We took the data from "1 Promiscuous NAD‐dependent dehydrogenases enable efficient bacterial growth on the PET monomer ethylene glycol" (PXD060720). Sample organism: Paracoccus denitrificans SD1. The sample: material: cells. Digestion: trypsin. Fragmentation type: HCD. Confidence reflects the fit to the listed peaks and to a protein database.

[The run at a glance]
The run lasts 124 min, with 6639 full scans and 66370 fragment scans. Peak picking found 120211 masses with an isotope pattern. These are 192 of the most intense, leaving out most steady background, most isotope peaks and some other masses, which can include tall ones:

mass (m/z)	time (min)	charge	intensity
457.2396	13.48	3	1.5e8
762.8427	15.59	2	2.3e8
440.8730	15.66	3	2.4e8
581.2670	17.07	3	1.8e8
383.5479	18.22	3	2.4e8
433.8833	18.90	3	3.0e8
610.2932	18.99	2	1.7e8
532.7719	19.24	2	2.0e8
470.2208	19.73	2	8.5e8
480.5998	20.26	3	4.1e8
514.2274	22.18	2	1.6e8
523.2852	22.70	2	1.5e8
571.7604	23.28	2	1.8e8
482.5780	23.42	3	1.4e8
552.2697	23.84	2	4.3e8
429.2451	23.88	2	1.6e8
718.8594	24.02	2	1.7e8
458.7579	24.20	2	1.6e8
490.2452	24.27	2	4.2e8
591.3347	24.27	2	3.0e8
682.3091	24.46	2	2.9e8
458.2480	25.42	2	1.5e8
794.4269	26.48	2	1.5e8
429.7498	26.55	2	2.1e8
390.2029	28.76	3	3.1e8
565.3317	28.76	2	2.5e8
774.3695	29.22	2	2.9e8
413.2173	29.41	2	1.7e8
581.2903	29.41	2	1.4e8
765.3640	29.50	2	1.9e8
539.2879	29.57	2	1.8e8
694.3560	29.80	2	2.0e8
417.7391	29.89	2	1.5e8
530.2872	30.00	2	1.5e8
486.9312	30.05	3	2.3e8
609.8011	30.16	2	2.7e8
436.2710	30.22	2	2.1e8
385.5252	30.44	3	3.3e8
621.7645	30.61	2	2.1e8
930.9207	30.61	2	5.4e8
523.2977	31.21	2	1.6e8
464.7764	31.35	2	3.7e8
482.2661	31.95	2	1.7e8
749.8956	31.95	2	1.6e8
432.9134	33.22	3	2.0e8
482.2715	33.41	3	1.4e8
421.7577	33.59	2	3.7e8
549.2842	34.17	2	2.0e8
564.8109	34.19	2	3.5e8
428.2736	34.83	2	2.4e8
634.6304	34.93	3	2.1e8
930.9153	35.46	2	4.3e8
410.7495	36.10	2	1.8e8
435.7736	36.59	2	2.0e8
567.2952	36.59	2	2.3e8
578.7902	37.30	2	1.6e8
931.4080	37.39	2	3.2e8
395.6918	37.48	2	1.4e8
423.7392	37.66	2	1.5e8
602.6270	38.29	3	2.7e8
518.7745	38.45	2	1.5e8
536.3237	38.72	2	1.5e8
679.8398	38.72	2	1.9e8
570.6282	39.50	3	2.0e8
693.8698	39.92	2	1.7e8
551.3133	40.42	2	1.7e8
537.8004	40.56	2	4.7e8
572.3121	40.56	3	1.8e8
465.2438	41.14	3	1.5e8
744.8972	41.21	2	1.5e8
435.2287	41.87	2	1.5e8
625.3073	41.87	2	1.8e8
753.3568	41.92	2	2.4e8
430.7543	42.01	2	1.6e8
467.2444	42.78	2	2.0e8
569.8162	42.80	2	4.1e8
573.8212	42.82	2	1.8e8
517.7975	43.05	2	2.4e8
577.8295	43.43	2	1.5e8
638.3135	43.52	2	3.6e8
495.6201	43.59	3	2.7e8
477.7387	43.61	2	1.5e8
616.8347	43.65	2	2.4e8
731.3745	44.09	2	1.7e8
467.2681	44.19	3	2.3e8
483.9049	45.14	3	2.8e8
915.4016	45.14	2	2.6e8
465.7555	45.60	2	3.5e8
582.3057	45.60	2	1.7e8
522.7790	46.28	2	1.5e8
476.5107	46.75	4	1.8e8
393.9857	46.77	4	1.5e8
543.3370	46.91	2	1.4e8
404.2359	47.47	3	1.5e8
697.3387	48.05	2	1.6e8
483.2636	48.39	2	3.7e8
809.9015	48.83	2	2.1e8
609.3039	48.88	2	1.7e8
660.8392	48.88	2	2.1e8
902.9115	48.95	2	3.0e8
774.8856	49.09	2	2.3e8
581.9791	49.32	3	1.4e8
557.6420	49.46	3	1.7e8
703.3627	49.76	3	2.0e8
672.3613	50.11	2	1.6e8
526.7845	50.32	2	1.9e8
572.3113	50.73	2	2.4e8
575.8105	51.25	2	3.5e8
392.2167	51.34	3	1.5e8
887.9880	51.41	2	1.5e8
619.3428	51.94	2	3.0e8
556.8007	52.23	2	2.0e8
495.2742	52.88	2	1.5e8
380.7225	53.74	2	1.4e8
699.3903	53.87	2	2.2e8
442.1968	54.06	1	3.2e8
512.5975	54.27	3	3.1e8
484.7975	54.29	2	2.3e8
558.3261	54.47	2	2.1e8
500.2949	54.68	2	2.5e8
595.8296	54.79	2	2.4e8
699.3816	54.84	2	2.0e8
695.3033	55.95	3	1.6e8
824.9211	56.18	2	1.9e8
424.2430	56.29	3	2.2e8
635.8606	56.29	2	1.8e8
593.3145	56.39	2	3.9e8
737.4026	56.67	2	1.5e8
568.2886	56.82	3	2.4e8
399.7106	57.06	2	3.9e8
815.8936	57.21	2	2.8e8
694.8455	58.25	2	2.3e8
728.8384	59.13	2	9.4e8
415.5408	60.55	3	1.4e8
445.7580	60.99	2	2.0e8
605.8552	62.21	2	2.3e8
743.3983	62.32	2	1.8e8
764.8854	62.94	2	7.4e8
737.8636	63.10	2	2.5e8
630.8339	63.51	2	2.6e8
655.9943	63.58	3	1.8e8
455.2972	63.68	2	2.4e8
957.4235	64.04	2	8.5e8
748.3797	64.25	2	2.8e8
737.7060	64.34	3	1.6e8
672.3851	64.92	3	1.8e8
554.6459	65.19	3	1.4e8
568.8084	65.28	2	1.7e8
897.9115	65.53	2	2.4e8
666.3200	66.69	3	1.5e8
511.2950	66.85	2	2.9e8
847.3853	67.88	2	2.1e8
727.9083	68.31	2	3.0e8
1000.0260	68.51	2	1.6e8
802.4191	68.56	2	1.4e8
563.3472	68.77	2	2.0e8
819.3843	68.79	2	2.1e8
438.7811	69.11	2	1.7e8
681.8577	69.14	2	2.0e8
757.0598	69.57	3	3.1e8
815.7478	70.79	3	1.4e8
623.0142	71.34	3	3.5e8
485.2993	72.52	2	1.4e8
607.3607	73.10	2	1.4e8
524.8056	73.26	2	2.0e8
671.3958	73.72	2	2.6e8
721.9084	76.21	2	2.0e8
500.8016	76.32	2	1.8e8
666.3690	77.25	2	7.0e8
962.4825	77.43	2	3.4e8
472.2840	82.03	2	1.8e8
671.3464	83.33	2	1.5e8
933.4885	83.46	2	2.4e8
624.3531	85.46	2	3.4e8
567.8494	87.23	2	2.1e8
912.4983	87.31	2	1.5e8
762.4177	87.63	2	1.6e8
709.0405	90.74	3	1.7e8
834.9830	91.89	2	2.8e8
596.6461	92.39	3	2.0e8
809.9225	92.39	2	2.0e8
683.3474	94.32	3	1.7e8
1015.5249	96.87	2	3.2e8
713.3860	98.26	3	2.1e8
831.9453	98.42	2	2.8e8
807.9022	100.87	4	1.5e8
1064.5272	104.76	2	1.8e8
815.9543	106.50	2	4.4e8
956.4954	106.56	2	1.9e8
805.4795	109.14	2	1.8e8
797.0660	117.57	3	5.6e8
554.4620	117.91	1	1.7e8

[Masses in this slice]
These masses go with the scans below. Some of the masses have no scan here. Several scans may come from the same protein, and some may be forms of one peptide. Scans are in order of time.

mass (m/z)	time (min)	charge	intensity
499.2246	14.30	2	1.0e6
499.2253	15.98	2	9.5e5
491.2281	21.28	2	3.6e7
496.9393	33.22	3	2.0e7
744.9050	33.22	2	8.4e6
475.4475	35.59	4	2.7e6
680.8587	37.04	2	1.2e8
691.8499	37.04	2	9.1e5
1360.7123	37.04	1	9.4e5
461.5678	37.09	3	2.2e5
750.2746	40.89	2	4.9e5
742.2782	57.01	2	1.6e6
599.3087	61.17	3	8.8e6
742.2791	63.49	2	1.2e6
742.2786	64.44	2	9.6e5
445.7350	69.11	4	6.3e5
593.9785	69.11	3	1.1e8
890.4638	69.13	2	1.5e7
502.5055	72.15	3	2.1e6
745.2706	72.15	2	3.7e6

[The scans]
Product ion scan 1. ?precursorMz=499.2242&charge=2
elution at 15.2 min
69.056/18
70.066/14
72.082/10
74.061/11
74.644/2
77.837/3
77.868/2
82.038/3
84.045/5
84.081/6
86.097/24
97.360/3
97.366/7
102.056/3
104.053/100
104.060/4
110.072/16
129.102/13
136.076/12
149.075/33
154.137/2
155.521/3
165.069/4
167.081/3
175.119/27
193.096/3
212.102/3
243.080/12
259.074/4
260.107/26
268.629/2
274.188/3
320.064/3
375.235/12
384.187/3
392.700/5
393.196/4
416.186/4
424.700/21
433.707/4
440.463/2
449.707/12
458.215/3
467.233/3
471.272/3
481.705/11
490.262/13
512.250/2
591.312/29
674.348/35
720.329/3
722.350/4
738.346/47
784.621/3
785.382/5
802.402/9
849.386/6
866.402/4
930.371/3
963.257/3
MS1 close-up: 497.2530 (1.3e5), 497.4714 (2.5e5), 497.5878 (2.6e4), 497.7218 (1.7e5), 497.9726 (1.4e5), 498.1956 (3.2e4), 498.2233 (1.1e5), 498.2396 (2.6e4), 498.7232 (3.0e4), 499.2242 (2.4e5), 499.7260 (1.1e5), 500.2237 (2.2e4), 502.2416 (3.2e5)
Candidate: MQM(ox)TDTVR
ID confidence: 0.99
Lower-ranked matches: none in contention
Source protein: fructose-bisphosphate aldolase (Pden_1920, A1B3C0)
Interpreted peaks:
y1 175.12
y2 274.19
y3 375.24
y4 490.26
y5 591.31
y6 738.35
y7 866.40
y7²⁺ 433.71
b2 260.11
y6-CH4SO 674.35
y6-H2O 720.33
y7-CH4SO 802.40
y7-NH3 849.39
y7-H2O²⁺ 424.70
b2-NH3 243.08
V immonium 72.08
T immonium 74.06
Q-NH3 immonium 84.05
M immonium 104.05

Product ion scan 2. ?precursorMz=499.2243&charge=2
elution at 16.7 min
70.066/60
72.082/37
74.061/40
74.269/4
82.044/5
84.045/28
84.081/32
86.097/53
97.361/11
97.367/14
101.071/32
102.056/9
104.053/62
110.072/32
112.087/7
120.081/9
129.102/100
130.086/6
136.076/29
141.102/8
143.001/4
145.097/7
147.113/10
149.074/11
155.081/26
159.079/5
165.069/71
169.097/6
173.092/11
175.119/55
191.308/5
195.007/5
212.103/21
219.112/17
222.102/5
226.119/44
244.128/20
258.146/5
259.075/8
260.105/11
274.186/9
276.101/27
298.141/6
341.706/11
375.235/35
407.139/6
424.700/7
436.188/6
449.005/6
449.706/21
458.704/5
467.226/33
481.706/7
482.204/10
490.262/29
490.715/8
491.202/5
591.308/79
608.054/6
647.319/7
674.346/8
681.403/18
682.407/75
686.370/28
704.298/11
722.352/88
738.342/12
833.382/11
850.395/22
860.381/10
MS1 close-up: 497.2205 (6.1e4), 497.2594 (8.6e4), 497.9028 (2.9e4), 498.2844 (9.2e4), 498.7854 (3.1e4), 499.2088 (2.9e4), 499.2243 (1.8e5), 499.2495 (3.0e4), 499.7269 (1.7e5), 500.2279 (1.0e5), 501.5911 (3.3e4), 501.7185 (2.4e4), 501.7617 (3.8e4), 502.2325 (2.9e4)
Same precursor as scan 1, but 2 min later. A modification may sit on another residue here, which would move the fragments between the two sites. Recurring here: that scan's y1, y2, y3, y4 and y5.
Candidate: M(ox)QMTDTVR
ID confidence: 0.99
Lower-ranked matches: none in contention
Source protein: fructose-bisphosphate aldolase (Pden_1920, A1B3C0)
Interpreted peaks:
y1 175.12
y2 274.19
y3 375.24
y4 490.26
y5 591.31
y6 722.35
y7 850.40
b2 276.10
b3 407.14
y7-NH3 833.38
b2-CH4SO 212.10
b2-NH3 259.08
prec-CH4SO²⁺ 467.23
prec-NH3²⁺ 490.72
V immonium 72.08
T immonium 74.06
Q-NH3 immonium 84.05
Q immonium 101.07
M immonium 104.05
R-NH3 immonium 112.09

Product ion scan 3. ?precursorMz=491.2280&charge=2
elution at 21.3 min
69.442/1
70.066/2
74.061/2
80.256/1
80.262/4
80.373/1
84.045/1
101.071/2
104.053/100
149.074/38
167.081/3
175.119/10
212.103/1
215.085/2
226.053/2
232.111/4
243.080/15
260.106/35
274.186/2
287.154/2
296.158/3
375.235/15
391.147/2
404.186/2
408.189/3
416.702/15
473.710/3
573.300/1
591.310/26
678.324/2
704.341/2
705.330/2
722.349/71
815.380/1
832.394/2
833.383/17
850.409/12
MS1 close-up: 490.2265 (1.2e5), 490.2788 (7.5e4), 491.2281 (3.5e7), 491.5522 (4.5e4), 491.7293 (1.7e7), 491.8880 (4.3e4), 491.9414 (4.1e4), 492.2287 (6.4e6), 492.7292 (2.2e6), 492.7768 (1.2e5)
Compared with scan 1, this peptide measures about 15.99 Da lighter. Recurring here: that scan's b2, y1, y2, y3 and y5. Moved by the same mass: that scan's y6 to 722.35, y7 to 850.41.
Candidate: MQMTDTVR
ID confidence: 0.99
Lower-ranked matches: none in contention
Source protein: fructose-bisphosphate aldolase (Pden_1920, A1B3C0)
Interpreted peaks:
y1 175.12
y2 274.19
y3 375.24
y5 591.31
y5²⁺ 296.16
y6 722.35
y7 850.41
b2 260.11
b3 391.15
y5-H2O 573.30
y5-H2O²⁺ 287.15
y6-H2O 704.34
y6-NH3 705.33
y7-H2O 832.39
y7-NH3 833.38
y7-H2O²⁺ 416.70
b2-NH3 243.08
a2 232.11
T immonium 74.06
Q-NH3 immonium 84.05
Q immonium 101.07
M immonium 104.05

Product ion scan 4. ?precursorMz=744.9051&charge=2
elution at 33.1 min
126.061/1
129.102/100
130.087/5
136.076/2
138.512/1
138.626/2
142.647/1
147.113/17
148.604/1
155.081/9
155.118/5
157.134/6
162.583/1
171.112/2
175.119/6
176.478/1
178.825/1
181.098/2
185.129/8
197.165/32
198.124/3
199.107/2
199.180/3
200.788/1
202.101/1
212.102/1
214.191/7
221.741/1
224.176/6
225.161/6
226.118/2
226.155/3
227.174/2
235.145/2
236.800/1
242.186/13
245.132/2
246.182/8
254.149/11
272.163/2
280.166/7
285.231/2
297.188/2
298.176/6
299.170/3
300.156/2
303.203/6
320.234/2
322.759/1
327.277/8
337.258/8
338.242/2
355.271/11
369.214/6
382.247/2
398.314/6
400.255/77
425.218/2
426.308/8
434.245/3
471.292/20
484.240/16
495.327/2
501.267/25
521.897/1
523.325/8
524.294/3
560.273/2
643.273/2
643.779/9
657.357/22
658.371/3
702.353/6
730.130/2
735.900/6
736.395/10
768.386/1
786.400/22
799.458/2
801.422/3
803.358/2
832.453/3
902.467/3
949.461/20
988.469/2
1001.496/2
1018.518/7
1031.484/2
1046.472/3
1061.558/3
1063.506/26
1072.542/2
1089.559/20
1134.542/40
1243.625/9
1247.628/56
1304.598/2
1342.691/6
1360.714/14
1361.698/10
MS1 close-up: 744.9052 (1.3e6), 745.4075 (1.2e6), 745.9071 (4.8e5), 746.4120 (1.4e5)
Candidate: KILANYEGEAPGVK
ID confidence: 0.99
Lower-ranked matches: none in contention
Source protein: fructose-bisphosphate aldolase (Pden_1920, A1B3C0)
Interpreted peaks:
y1 147.11
y2 246.18
y3 303.20
y4 400.26
y5 471.29
y7 657.36
y8 786.40
y9 949.46
y10 1063.51
y11 1134.54
y12 1247.63
y13 1360.71
b2 242.19
b3 355.27
b4 426.31
b7 832.45
b9 1018.52
b10 1089.56
b12 1243.63
b13 1342.69
y1-H2O 129.10
y1-NH3 130.09
y4-H2O 382.25
y8-H2O 768.39
y10-NH3 1046.47
b2-H2O 224.18
b2-NH3 225.16
b3-H2O 337.26
b3-NH3 338.24
b5-NH3 523.33
b9-NH3 1001.50
b10-NH3 1072.54
a2 214.19
a3 327.28
a4 398.31
a10 1061.56
prec-H2O²⁺ 735.90
prec-NH3²⁺ 736.40
int(PG) 155.08
int(LA-CO) 157.13
int(LA) 185.13
int(IL-CO) 199.18
int(APG) 226.12
int(IL) 227.17
int(PGV) 254.15
int(LAN) 299.17
Y immonium 136.08

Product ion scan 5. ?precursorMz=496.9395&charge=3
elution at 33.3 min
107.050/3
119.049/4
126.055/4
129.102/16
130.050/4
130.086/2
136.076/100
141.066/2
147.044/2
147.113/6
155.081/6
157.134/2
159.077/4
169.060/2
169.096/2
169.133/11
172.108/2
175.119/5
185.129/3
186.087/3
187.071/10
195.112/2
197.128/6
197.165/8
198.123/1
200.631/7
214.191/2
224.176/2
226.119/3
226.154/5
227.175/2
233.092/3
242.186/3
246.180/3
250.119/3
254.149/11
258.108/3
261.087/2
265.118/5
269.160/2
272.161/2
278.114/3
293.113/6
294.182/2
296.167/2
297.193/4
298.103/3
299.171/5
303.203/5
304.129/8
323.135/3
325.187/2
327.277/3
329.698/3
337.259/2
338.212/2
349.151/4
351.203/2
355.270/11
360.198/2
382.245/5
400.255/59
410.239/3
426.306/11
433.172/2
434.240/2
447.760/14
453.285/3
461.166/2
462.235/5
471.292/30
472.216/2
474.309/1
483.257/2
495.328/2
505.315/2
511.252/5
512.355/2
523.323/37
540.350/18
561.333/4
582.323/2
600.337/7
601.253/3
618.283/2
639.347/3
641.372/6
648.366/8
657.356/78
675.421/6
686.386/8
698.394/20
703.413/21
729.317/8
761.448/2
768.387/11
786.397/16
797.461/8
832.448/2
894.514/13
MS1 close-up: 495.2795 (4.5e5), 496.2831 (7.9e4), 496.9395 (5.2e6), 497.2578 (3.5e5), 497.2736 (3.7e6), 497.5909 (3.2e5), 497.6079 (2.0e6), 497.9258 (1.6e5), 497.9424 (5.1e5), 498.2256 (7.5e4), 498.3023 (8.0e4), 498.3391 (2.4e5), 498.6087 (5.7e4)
The same neutral mass as scan 4, at another charge and at about the same time. Recurring here: that scan's b7, y1, y2, y3, y4, y5, y7 and y8.
Candidate: KILANYEGEAPGVK
ID confidence: 0.99
Lower-ranked matches: none in contention
Source protein: fructose-bisphosphate aldolase (Pden_1920, A1B3C0)
Interpreted peaks:
y1 147.11
y2 246.18
y3 303.20
y4 400.26
y4²⁺ 200.63
y5 471.29
y6 600.34
y7 657.36
y8 786.40
b2 242.19
b3 355.27
b4 426.31
b5 540.35
b6 703.41
b7 832.45
y1-H2O 129.10
y1-NH3 130.09
y4-H2O 382.25
y6-H2O 582.32
y7-H2O 639.35
y8-H2O 768.39
b2-H2O 224.18
b3-H2O 337.26
b3-H2O²⁺ 169.13
b5-NH3 523.32
b6-NH3 686.39
a2 214.19
a3 327.28
a5 512.36
a6 675.42
int(PG) 155.08
int(LA-CO) 157.13
int(EG-CO) 159.08
int(EG-H2O) 169.06
int(AP) 169.10
int(LA) 185.13
int(AN) 186.09
int(EG) 187.07
int(APG) 226.12
int(IL) 227.18
int(NY-CO) 250.12
int(PGV) 254.15
int(GEA) 258.11
int(YE-CO) 265.12
int(NY) 278.11
int(YE) 293.11
int(LAN) 299.17
int(APGV) 325.19
int(ANY) 349.15
int(LANY) 462.24
Y immonium 136.08
Likely co-fragmented peptide: RGEEEQLSSLSVR [z=3] - y1 175.12, b4 472.22, y5 561.33, b5 601.25, y6 648.37, b6 729.32, y7 761.45

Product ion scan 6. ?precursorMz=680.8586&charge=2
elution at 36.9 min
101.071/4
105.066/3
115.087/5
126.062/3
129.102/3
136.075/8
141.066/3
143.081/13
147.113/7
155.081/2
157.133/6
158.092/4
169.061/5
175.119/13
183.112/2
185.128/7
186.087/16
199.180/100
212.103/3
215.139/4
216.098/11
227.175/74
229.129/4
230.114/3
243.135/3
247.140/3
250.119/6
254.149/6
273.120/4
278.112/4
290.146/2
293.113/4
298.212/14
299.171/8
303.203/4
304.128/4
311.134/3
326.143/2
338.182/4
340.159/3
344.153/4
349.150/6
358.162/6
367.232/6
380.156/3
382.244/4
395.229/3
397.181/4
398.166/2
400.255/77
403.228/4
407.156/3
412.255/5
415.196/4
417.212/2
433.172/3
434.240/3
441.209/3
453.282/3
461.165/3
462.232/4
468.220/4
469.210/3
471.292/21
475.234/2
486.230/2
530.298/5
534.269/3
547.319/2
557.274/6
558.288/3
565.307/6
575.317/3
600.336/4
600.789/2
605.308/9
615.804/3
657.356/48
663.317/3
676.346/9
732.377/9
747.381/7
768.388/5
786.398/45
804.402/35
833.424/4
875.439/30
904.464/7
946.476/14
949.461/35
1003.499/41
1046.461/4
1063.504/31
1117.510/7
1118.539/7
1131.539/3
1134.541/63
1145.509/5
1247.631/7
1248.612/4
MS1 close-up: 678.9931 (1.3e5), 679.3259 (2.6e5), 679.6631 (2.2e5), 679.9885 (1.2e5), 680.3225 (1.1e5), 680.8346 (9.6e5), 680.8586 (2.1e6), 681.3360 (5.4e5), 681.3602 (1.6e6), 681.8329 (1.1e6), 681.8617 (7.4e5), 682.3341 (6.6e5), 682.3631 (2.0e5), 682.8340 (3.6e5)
Relative to scan 4, the neutral mass is about 128.09 Da lighter. The peaks in common include scan 4's y4, y5, y7, y8, y9, y10, y11 and y12. Shifted by that mass: scan 4's b3 to 227.18 (b2 here), b4 to 298.21 (b3 here).
Candidate: ILANYEGEAPGVK
ID confidence: 0.99
Lower-ranked matches: none in contention
Source protein: fructose-bisphosphate aldolase (Pden_1920, A1B3C0)
Interpreted peaks:
y1 147.11
y3 303.20
y4 400.26
y5 471.29
y6 600.34
y7 657.36
y8 786.40
y9 949.46
y9²⁺ 475.23
y10 1063.50
y11 1134.54
y12 1247.63
b2 227.18
b3 298.21
b4 412.26
b5 575.32
y1-H2O 129.10
y4-H2O 382.24
y8-H2O 768.39
y11-NH3 1117.51
y12-NH3²⁺ 615.80
b4-NH3 395.23
b5-NH3 558.29
a2 199.18
int(PG) 155.08
int(LA-CO) 157.13
int(AN-CO) 158.09
int(LA) 185.13
int(AN) 186.09
int(NY-CO) 250.12
int(PGV) 254.15
int(NY) 278.11
int(YE) 293.11
int(LAN) 299.17
int(ANY) 349.15
int(NYE) 407.16
int(LANY) 462.23
Y immonium 136.08

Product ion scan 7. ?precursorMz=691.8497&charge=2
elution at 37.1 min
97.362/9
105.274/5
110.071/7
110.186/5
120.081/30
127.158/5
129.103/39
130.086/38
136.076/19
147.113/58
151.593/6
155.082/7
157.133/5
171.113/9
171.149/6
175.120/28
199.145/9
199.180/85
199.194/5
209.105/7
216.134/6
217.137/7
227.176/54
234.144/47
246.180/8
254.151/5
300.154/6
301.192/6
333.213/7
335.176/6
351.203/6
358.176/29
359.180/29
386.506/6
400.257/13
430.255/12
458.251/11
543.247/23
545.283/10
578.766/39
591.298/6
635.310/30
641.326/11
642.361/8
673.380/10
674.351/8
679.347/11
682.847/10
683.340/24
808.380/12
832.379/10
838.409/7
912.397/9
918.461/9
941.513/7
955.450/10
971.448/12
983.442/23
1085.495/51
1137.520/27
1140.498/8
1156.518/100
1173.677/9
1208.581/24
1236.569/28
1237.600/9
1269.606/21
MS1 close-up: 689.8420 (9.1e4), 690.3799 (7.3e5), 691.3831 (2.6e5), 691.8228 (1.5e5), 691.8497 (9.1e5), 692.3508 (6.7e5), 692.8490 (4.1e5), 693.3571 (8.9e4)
Relative to scan 6, the neutral mass is about 21.98 Da heavier. The peaks in common include scan 6's b2, y1 and y4. Moved by the same mass: that scan's y7 to 679.35, y8 to 808.38, y9 to 971.45, y10 to 1085.50, y11 to 1156.52.
Candidate: ILANYEGEAPGVK and a sodium ion in place of a proton (+21.982 Da), position not fixed by the fragments
ID confidence: 0.90
Lower-ranked matches: none in contention
Source protein: fructose-bisphosphate aldolase (Pden_1920, A1B3C0)
Interpreted peaks:
y1 147.11
y2 246.18
y4 400.26
y7 679.35
y8 808.38
y9 971.45
y10 1085.50
y10²⁺ 543.25
y11 1156.52
y11²⁺ 578.77
y12 1269.61
y12²⁺ 635.31
b2 227.18
b8 912.40
b9 983.44
b11 1137.52
b12 1236.57
y1-H2O 129.10
y1-NH3 130.09
a2 199.18
a9 955.45
prec-H2O²⁺ 682.85
prec-NH3²⁺ 683.34
int(PG) 155.08
int(PGV) 254.15
Y immonium 136.08

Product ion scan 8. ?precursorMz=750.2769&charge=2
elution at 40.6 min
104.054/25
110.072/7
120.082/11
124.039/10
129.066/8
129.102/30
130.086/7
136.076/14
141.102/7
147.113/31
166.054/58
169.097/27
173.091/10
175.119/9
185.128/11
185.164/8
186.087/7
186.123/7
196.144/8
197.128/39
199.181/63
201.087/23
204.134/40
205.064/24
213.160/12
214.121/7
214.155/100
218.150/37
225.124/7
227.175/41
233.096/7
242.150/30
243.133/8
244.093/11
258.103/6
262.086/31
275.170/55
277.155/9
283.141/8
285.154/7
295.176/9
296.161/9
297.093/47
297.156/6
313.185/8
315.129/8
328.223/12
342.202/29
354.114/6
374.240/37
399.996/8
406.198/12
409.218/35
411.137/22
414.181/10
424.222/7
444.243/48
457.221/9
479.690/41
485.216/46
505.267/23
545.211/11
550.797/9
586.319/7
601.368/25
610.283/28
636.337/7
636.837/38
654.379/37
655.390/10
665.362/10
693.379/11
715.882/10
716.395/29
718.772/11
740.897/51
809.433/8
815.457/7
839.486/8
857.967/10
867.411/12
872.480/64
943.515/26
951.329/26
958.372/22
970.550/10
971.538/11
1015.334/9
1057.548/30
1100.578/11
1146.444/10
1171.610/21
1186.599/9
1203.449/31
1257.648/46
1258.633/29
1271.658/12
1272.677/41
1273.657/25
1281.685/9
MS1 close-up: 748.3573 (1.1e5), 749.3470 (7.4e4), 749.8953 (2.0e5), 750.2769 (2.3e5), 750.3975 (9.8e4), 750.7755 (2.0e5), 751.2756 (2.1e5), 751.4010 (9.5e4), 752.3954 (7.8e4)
Candidate: APAGGMPDM(ox)GGMGGMM(ox)
ID confidence: 0.85
Lower-ranked matches: APAGGMPDM(ox)GGMGGM(ox)M (prob. 0.10)
Localization is not certain.
Source protein: Chaperonin GroEL (groEL1, A1B877)
Interpreted peaks (first sequence):
y1 166.05
y2 297.09
y3 354.11
y4 411.14
y10 1015.33
b2 169.10
b4 297.16
b6 485.22
b11 958.37
b13 1146.44
b14 1203.45
y2-CH4SO 233.10
a2 141.10
a6 457.22
M immonium 104.05
Likely co-fragmented peptide: ILTAEMGKPLPEAK [z=2] - y1 147.11, y2 218.15, b2 227.18, b3 328.22, y4 444.24, y6 654.38, y12 1271.66

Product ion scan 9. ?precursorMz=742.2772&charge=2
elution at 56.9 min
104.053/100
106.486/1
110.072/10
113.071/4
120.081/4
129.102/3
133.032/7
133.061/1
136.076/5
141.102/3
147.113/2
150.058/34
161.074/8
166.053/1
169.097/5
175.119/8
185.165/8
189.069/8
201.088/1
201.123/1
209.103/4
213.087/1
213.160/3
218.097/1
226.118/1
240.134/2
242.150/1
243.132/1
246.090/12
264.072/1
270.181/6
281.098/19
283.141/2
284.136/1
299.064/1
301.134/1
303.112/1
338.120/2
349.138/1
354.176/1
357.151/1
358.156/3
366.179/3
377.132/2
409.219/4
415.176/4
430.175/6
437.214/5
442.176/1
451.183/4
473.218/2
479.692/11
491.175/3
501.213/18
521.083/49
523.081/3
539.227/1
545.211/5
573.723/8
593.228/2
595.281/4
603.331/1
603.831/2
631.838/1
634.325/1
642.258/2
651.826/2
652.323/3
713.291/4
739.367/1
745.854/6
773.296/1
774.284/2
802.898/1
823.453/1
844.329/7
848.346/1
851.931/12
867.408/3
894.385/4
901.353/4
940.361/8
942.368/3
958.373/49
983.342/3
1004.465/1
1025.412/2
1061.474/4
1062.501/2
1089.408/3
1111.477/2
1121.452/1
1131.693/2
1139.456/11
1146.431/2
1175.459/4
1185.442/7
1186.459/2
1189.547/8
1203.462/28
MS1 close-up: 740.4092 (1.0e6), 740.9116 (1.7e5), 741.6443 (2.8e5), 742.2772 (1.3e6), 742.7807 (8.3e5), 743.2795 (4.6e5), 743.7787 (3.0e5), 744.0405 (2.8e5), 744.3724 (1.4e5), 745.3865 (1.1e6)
Against scan 8, this peptide measures about 16.00 Da lighter. Shared peaks include scan 8's b2, b11, b13 and b14. Shifted by that mass: that scan's y1 to 150.06, y2 to 281.10, y3 to 338.12.
Candidate: APAGGM(ox)PDMGGMGGMM
ID confidence: 0.95
Lower-ranked matches: none in contention
Source protein: Chaperonin GroEL (groEL1, A1B877)
Interpreted peaks:
y1 150.06
y2 281.10
y3 338.12
y10 983.34
b2 169.10
b3 240.13
b5 354.18
b6 501.21
b8 713.29
b9 844.33
b10 901.35
b11 958.37
b12 1089.41
b13 1146.43
b14 1203.46
y4-H2O 377.13
b6-CH4SO 437.21
b11-H2O 940.36
b12-CH4SO 1025.41
b14-CH4SO 1139.46
b14-H2O 1185.44
a2 141.10
a6 473.22
a14 1175.46
int(MG-CO) 161.07
int(MG) 189.07
int(PD) 213.09
int(PAG) 226.12
int(MGG) 246.09
int(PAGG) 283.14
int(GGMG) 303.11
int(PAGGM(ox)) 430.18
M immonium 104.05

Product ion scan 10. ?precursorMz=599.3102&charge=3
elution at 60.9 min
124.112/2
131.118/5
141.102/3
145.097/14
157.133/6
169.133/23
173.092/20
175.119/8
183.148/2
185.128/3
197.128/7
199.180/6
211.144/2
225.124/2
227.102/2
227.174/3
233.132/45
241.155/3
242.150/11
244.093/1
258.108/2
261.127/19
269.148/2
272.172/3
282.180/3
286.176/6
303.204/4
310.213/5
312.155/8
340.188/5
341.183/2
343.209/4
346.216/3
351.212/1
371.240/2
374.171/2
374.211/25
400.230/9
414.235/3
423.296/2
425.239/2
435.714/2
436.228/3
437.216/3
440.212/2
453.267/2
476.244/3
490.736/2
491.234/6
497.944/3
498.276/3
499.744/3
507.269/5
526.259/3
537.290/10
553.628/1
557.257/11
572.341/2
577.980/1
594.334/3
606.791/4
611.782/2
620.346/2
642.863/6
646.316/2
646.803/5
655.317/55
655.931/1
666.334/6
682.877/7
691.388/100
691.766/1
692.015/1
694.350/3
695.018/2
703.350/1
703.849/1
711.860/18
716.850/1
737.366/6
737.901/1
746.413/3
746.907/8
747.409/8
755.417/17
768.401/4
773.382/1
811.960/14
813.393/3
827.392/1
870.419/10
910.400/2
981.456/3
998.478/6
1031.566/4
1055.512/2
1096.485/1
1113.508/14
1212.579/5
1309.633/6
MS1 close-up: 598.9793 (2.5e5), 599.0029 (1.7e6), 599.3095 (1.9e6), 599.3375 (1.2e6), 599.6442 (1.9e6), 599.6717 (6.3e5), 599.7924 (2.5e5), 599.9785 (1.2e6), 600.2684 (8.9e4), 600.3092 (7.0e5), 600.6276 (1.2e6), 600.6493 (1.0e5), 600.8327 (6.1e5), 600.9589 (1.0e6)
Candidate: M(ox)IILPVDQGFEHGPAR
ID confidence: 0.99
Lower-ranked matches: none in contention
Source protein: fructose-bisphosphate aldolase (Pden_1920, A1B3C0)
Interpreted peaks:
y1 175.12
y3 343.21
y4 400.23
y5 537.29
y5²⁺ 269.15
y6 666.33
y7 813.39
y8 870.42
y8²⁺ 435.71
y9 998.48
y9²⁺ 499.74
y10 1113.51
y10²⁺ 557.26
y11 1212.58
y11²⁺ 606.79
y12 1309.63
y12²⁺ 655.32
y13²⁺ 711.86
y14²⁺ 768.40
b2 261.13
b3 374.21
y9-NH3 981.46
y9-H2O²⁺ 490.74
y9-NH3²⁺ 491.23
y10-NH3 1096.49
y12-H2O²⁺ 646.32
y12-NH3²⁺ 646.80
y13-NH3²⁺ 703.35
b2-CH4SO 197.13
b3-CH4SO 310.21
b4-CH4SO 423.30
a2 233.13
a3 346.22
prec-CH4SO³⁺ 577.98
int(LP-CO) 183.15
int(II-CO) 199.18
int(LP) 211.14
int(II) 227.17
int(DQ) 244.09
int(PVD) 312.16
int(LPVD) 425.24
int(PVDQ) 440.21
y13-NH3²⁺+i 703.85
Likely co-fragmented peptide: TALQPPRPGGVTLAFGGR [z=3] - b2 173.09, b3 286.18, b4 414.24, y4 436.23, y5 507.27, y11 1031.57

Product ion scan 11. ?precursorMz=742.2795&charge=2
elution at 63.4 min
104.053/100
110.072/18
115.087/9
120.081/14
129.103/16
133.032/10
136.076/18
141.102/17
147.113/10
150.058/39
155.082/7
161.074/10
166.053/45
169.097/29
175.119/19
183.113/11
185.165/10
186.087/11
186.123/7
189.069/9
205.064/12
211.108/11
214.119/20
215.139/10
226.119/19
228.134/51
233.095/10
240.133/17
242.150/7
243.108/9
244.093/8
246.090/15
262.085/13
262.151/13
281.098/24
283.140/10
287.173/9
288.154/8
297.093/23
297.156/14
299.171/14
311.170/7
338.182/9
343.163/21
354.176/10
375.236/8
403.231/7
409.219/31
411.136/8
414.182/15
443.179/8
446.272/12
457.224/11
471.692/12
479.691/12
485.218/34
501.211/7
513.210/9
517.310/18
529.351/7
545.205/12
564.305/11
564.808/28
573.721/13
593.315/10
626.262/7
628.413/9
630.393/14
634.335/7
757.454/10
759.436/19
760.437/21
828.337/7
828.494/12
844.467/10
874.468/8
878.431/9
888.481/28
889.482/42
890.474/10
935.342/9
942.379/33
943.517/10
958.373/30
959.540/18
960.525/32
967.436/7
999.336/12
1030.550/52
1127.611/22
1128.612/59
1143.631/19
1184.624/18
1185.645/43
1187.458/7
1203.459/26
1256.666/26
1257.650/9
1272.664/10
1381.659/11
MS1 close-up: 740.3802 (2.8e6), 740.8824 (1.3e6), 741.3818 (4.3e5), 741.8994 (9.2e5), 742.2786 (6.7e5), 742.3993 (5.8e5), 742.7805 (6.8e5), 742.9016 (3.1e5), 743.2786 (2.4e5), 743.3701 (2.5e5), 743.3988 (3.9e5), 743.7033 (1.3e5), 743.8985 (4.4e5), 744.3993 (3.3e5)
Candidate: APAGGMPDMGGM(ox)GGMM
ID confidence: 0.45
Lower-ranked matches: APAGGMPDMGGMGGM(ox)M (prob. 0.35); APAGGMPDMGGMGGMM(ox) (prob. 0.15)
Localization is not certain.
Source protein: Chaperonin GroEL (groEL1, A1B877)
Interpreted peaks (first sequence):
y1 150.06
y2 281.10
y10 999.34
b2 169.10
b3 240.13
b4 297.16
b5 354.18
b6 485.22
b9 828.34
b11 942.38
b14 1203.46
y10-CH4SO 935.34
a2 141.10
a6 457.22
int(AGG) 186.09
int(PAG) 226.12
int(GGM) 246.09
int(GGM(ox)) 262.09
int(PAGG) 283.14
int(PAGGM) 414.18
M immonium 104.05

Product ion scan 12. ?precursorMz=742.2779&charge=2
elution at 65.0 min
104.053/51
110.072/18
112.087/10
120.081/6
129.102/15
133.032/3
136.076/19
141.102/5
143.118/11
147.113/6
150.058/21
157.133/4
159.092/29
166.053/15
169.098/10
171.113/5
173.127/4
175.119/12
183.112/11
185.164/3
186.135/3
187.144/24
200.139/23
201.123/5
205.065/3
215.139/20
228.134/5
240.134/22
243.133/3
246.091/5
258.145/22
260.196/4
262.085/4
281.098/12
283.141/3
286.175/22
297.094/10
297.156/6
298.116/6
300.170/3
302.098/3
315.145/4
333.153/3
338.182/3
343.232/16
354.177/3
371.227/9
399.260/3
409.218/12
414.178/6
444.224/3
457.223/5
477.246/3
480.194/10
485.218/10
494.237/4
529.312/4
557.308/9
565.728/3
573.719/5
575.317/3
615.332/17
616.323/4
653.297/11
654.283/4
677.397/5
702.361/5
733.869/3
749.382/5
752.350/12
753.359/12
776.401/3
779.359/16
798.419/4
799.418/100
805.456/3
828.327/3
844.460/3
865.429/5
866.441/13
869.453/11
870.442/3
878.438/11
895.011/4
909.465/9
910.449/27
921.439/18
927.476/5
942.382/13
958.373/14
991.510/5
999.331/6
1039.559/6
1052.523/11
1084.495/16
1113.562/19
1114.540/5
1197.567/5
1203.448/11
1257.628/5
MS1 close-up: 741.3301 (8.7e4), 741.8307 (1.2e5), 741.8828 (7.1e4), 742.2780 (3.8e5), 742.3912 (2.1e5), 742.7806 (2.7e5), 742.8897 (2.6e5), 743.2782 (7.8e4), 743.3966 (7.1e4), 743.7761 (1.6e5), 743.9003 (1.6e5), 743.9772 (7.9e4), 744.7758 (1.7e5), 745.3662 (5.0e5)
Same precursor as scan 9, but 8 min later. A modification may sit on another residue here, which would move the fragments between the two sites. Recurring here: that scan's b2, b3, b5, b14, y1 and y2.
Candidate: APAGGMPDMGGM(ox)GGMM
ID confidence: 0.65
Lower-ranked matches: APAGGMPDM(ox)GGMGGMM (prob. 0.20); APAGGMPDMGGMGGM(ox)M (prob. 0.15)
Localization is not certain.
Source protein: Chaperonin GroEL (groEL1, A1B877)
Interpreted peaks (first sequence):
y1 150.06
y2 281.10
y10 999.33
b2 169.10
b3 240.13
b4 297.16
b5 354.18
b6 485.22
b9 828.33
b11 942.38
b14 1203.45
a2 141.10
a6 457.22
M immonium 104.05

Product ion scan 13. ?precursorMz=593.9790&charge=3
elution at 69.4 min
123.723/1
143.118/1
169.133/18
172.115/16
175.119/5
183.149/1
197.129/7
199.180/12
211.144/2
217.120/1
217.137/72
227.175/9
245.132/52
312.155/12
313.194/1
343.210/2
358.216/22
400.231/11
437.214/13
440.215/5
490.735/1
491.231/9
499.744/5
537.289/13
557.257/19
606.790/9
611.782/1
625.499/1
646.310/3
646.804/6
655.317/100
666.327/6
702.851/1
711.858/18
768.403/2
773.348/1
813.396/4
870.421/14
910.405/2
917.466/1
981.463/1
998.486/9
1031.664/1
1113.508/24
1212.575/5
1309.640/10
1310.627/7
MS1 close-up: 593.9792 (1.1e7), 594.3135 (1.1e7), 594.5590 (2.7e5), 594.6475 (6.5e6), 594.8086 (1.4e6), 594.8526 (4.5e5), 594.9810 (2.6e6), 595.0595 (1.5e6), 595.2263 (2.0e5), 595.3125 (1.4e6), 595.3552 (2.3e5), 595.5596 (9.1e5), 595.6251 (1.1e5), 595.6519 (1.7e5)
Compared with scan 10, this peptide measures about 15.99 Da lighter. The peaks in common include that scan's y10, y10²⁺, y11, y11²⁺, y12, y12²⁺, y13²⁺ and y14²⁺. Shifted by that mass: that scan's b2 to 245.13, b3 to 358.22.
Candidate: MIILPVDQGFEHGPAR
ID confidence: 0.99
Lower-ranked matches: none in contention
Source protein: fructose-bisphosphate aldolase (Pden_1920, A1B3C0)
Interpreted peaks:
y1 175.12
y3 343.21
y4 400.23
y5 537.29
y6 666.33
y7 813.40
y8 870.42
y9 998.49
y9²⁺ 499.74
y10 1113.51
y10²⁺ 557.26
y11 1212.58
y11²⁺ 606.79
y12 1309.64
y12²⁺ 655.32
y13²⁺ 711.86
y14²⁺ 768.40
b2 245.13
b3 358.22
y9-NH3 981.46
y9-H2O²⁺ 490.74
y9-NH3²⁺ 491.23
y12-H2O²⁺ 646.31
y12-NH3²⁺ 646.80
y13-H2O²⁺ 702.85
a2 217.14
int(PV-CO) 169.13
int(LP-CO) 183.15
int(PV) 197.13
int(II-CO) 199.18
int(LP) 211.14
int(II) 227.18
int(PVD) 312.16
int(PVDQ) 440.22

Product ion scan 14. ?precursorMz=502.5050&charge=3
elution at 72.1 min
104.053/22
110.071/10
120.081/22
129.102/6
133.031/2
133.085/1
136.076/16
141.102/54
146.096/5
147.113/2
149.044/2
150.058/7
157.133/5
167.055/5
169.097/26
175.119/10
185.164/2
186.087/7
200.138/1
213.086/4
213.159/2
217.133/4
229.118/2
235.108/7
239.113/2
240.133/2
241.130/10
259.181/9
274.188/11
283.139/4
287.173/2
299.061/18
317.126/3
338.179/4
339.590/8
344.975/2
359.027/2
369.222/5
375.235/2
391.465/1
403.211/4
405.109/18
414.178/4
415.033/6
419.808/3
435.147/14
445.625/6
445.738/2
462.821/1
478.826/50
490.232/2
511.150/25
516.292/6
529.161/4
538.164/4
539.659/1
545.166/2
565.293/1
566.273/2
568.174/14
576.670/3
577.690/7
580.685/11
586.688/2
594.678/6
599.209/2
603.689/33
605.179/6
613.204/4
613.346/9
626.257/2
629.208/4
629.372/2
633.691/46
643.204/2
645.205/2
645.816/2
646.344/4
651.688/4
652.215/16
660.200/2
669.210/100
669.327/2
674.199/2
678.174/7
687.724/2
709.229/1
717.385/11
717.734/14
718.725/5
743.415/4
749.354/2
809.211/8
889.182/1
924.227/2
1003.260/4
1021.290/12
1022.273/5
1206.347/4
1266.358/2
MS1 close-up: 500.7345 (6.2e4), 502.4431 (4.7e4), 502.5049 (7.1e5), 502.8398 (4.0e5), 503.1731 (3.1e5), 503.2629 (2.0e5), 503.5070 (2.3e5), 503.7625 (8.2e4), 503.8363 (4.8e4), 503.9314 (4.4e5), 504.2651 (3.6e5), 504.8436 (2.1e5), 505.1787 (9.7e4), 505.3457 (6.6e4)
Candidate: not identified

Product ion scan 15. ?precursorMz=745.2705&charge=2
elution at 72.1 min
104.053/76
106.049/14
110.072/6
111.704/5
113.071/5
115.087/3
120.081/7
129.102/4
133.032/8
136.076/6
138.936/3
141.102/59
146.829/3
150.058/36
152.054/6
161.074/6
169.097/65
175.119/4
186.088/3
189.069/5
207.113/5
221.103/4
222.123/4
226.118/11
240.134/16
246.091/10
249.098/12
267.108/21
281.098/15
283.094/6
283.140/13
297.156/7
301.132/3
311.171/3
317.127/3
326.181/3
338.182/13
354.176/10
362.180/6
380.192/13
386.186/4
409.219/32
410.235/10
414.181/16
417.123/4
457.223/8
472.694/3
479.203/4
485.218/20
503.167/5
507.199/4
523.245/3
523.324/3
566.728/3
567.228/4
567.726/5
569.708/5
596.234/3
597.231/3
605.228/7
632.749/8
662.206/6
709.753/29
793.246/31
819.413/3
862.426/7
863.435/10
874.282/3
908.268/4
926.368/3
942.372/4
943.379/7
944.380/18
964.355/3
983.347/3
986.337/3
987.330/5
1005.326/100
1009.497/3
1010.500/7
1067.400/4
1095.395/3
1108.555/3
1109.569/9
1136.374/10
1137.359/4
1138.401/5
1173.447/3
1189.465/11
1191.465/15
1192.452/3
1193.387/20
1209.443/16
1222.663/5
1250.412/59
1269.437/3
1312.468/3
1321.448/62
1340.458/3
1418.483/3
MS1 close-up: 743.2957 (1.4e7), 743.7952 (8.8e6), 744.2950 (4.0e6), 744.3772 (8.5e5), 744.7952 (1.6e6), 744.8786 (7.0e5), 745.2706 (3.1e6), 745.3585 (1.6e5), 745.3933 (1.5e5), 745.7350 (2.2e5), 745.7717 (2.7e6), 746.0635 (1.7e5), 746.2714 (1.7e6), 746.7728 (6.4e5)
Candidate: unassigned

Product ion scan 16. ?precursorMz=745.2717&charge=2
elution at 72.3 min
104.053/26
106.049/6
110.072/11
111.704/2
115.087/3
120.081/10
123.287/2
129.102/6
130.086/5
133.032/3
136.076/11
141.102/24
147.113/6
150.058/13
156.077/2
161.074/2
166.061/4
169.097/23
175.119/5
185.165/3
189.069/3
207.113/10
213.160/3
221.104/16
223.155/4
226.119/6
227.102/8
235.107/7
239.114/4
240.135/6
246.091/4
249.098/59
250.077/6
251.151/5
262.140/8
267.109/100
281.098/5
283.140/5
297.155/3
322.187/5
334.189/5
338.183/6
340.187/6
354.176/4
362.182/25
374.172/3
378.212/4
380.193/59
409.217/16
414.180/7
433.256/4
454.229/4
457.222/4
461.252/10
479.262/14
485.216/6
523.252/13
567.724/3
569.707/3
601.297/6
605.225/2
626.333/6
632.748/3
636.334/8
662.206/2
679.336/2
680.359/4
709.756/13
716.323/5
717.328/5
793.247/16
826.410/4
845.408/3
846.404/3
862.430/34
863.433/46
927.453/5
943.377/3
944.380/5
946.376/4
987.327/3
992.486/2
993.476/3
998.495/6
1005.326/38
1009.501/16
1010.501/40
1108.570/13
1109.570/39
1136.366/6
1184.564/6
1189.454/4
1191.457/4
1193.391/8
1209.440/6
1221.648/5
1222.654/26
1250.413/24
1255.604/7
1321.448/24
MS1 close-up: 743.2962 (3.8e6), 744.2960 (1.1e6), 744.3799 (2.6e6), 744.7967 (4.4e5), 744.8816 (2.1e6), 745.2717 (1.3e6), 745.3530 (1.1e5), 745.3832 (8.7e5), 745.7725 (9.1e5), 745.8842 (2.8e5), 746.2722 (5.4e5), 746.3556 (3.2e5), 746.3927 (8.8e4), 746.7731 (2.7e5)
Candidate: no confident match

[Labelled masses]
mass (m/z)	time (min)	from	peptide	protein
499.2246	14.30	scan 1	MQM(ox)TDTVR	fructose-bisphosphate aldolase (A1B3C0)
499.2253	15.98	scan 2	M(ox)QMTDTVR	fructose-bisphosphate aldolase (A1B3C0)
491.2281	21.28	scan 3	MQMTDTVR	fructose-bisphosphate aldolase (A1B3C0)
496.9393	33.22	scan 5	KILANYEGEAPGVK	fructose-bisphosphate aldolase (A1B3C0)
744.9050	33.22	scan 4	KILANYEGEAPGVK	fructose-bisphosphate aldolase (A1B3C0)
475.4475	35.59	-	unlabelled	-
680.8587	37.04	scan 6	ILANYEGEAPGVK	fructose-bisphosphate aldolase (A1B3C0)
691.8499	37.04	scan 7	ILANYEGEAPGVK + a sodium ion in place of a proton (+21.982 Da) (site open)	fructose-bisphosphate aldolase (A1B3C0)
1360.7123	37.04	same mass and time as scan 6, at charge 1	ILANYEGEAPGVK	fructose-bisphosphate aldolase (A1B3C0)
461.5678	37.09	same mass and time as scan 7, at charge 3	ILANYEGEAPGVK with a sodium ion in place of a proton (+21.982 Da) (unlocalised)	fructose-bisphosphate aldolase (A1B3C0)
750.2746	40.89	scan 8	APAGGMPDM(ox)GGMGGMM(ox) (site uncertain)	groEL1
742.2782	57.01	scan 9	APAGGM(ox)PDMGGMGGMM	groEL1
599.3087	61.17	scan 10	M(ox)IILPVDQGFEHGPAR	fructose-bisphosphate aldolase (A1B3C0)
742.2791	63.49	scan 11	APAGGMPDMGGM(ox)GGMM (site uncertain)	groEL1
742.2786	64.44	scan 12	APAGGMPDMGGM(ox)GGMM (site uncertain)	groEL1
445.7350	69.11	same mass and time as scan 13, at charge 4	MIILPVDQGFEHGPAR	fructose-bisphosphate aldolase (A1B3C0)
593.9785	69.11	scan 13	MIILPVDQGFEHGPAR	fructose-bisphosphate aldolase (A1B3C0)
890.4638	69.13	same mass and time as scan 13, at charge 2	MIILPVDQGFEHGPAR	fructose-bisphosphate aldolase (A1B3C0)
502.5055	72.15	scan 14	unlabelled	-
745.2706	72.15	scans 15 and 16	unlabelled	-

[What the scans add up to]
- Scans 1, 2, 3, 4, 5, 6, 7, 10 and 13: 4 peptides of fructose-bisphosphate aldolase (Pden_1920, A1B3C0). These scans cover residues 1-22 and 40-55 of its 309 residues.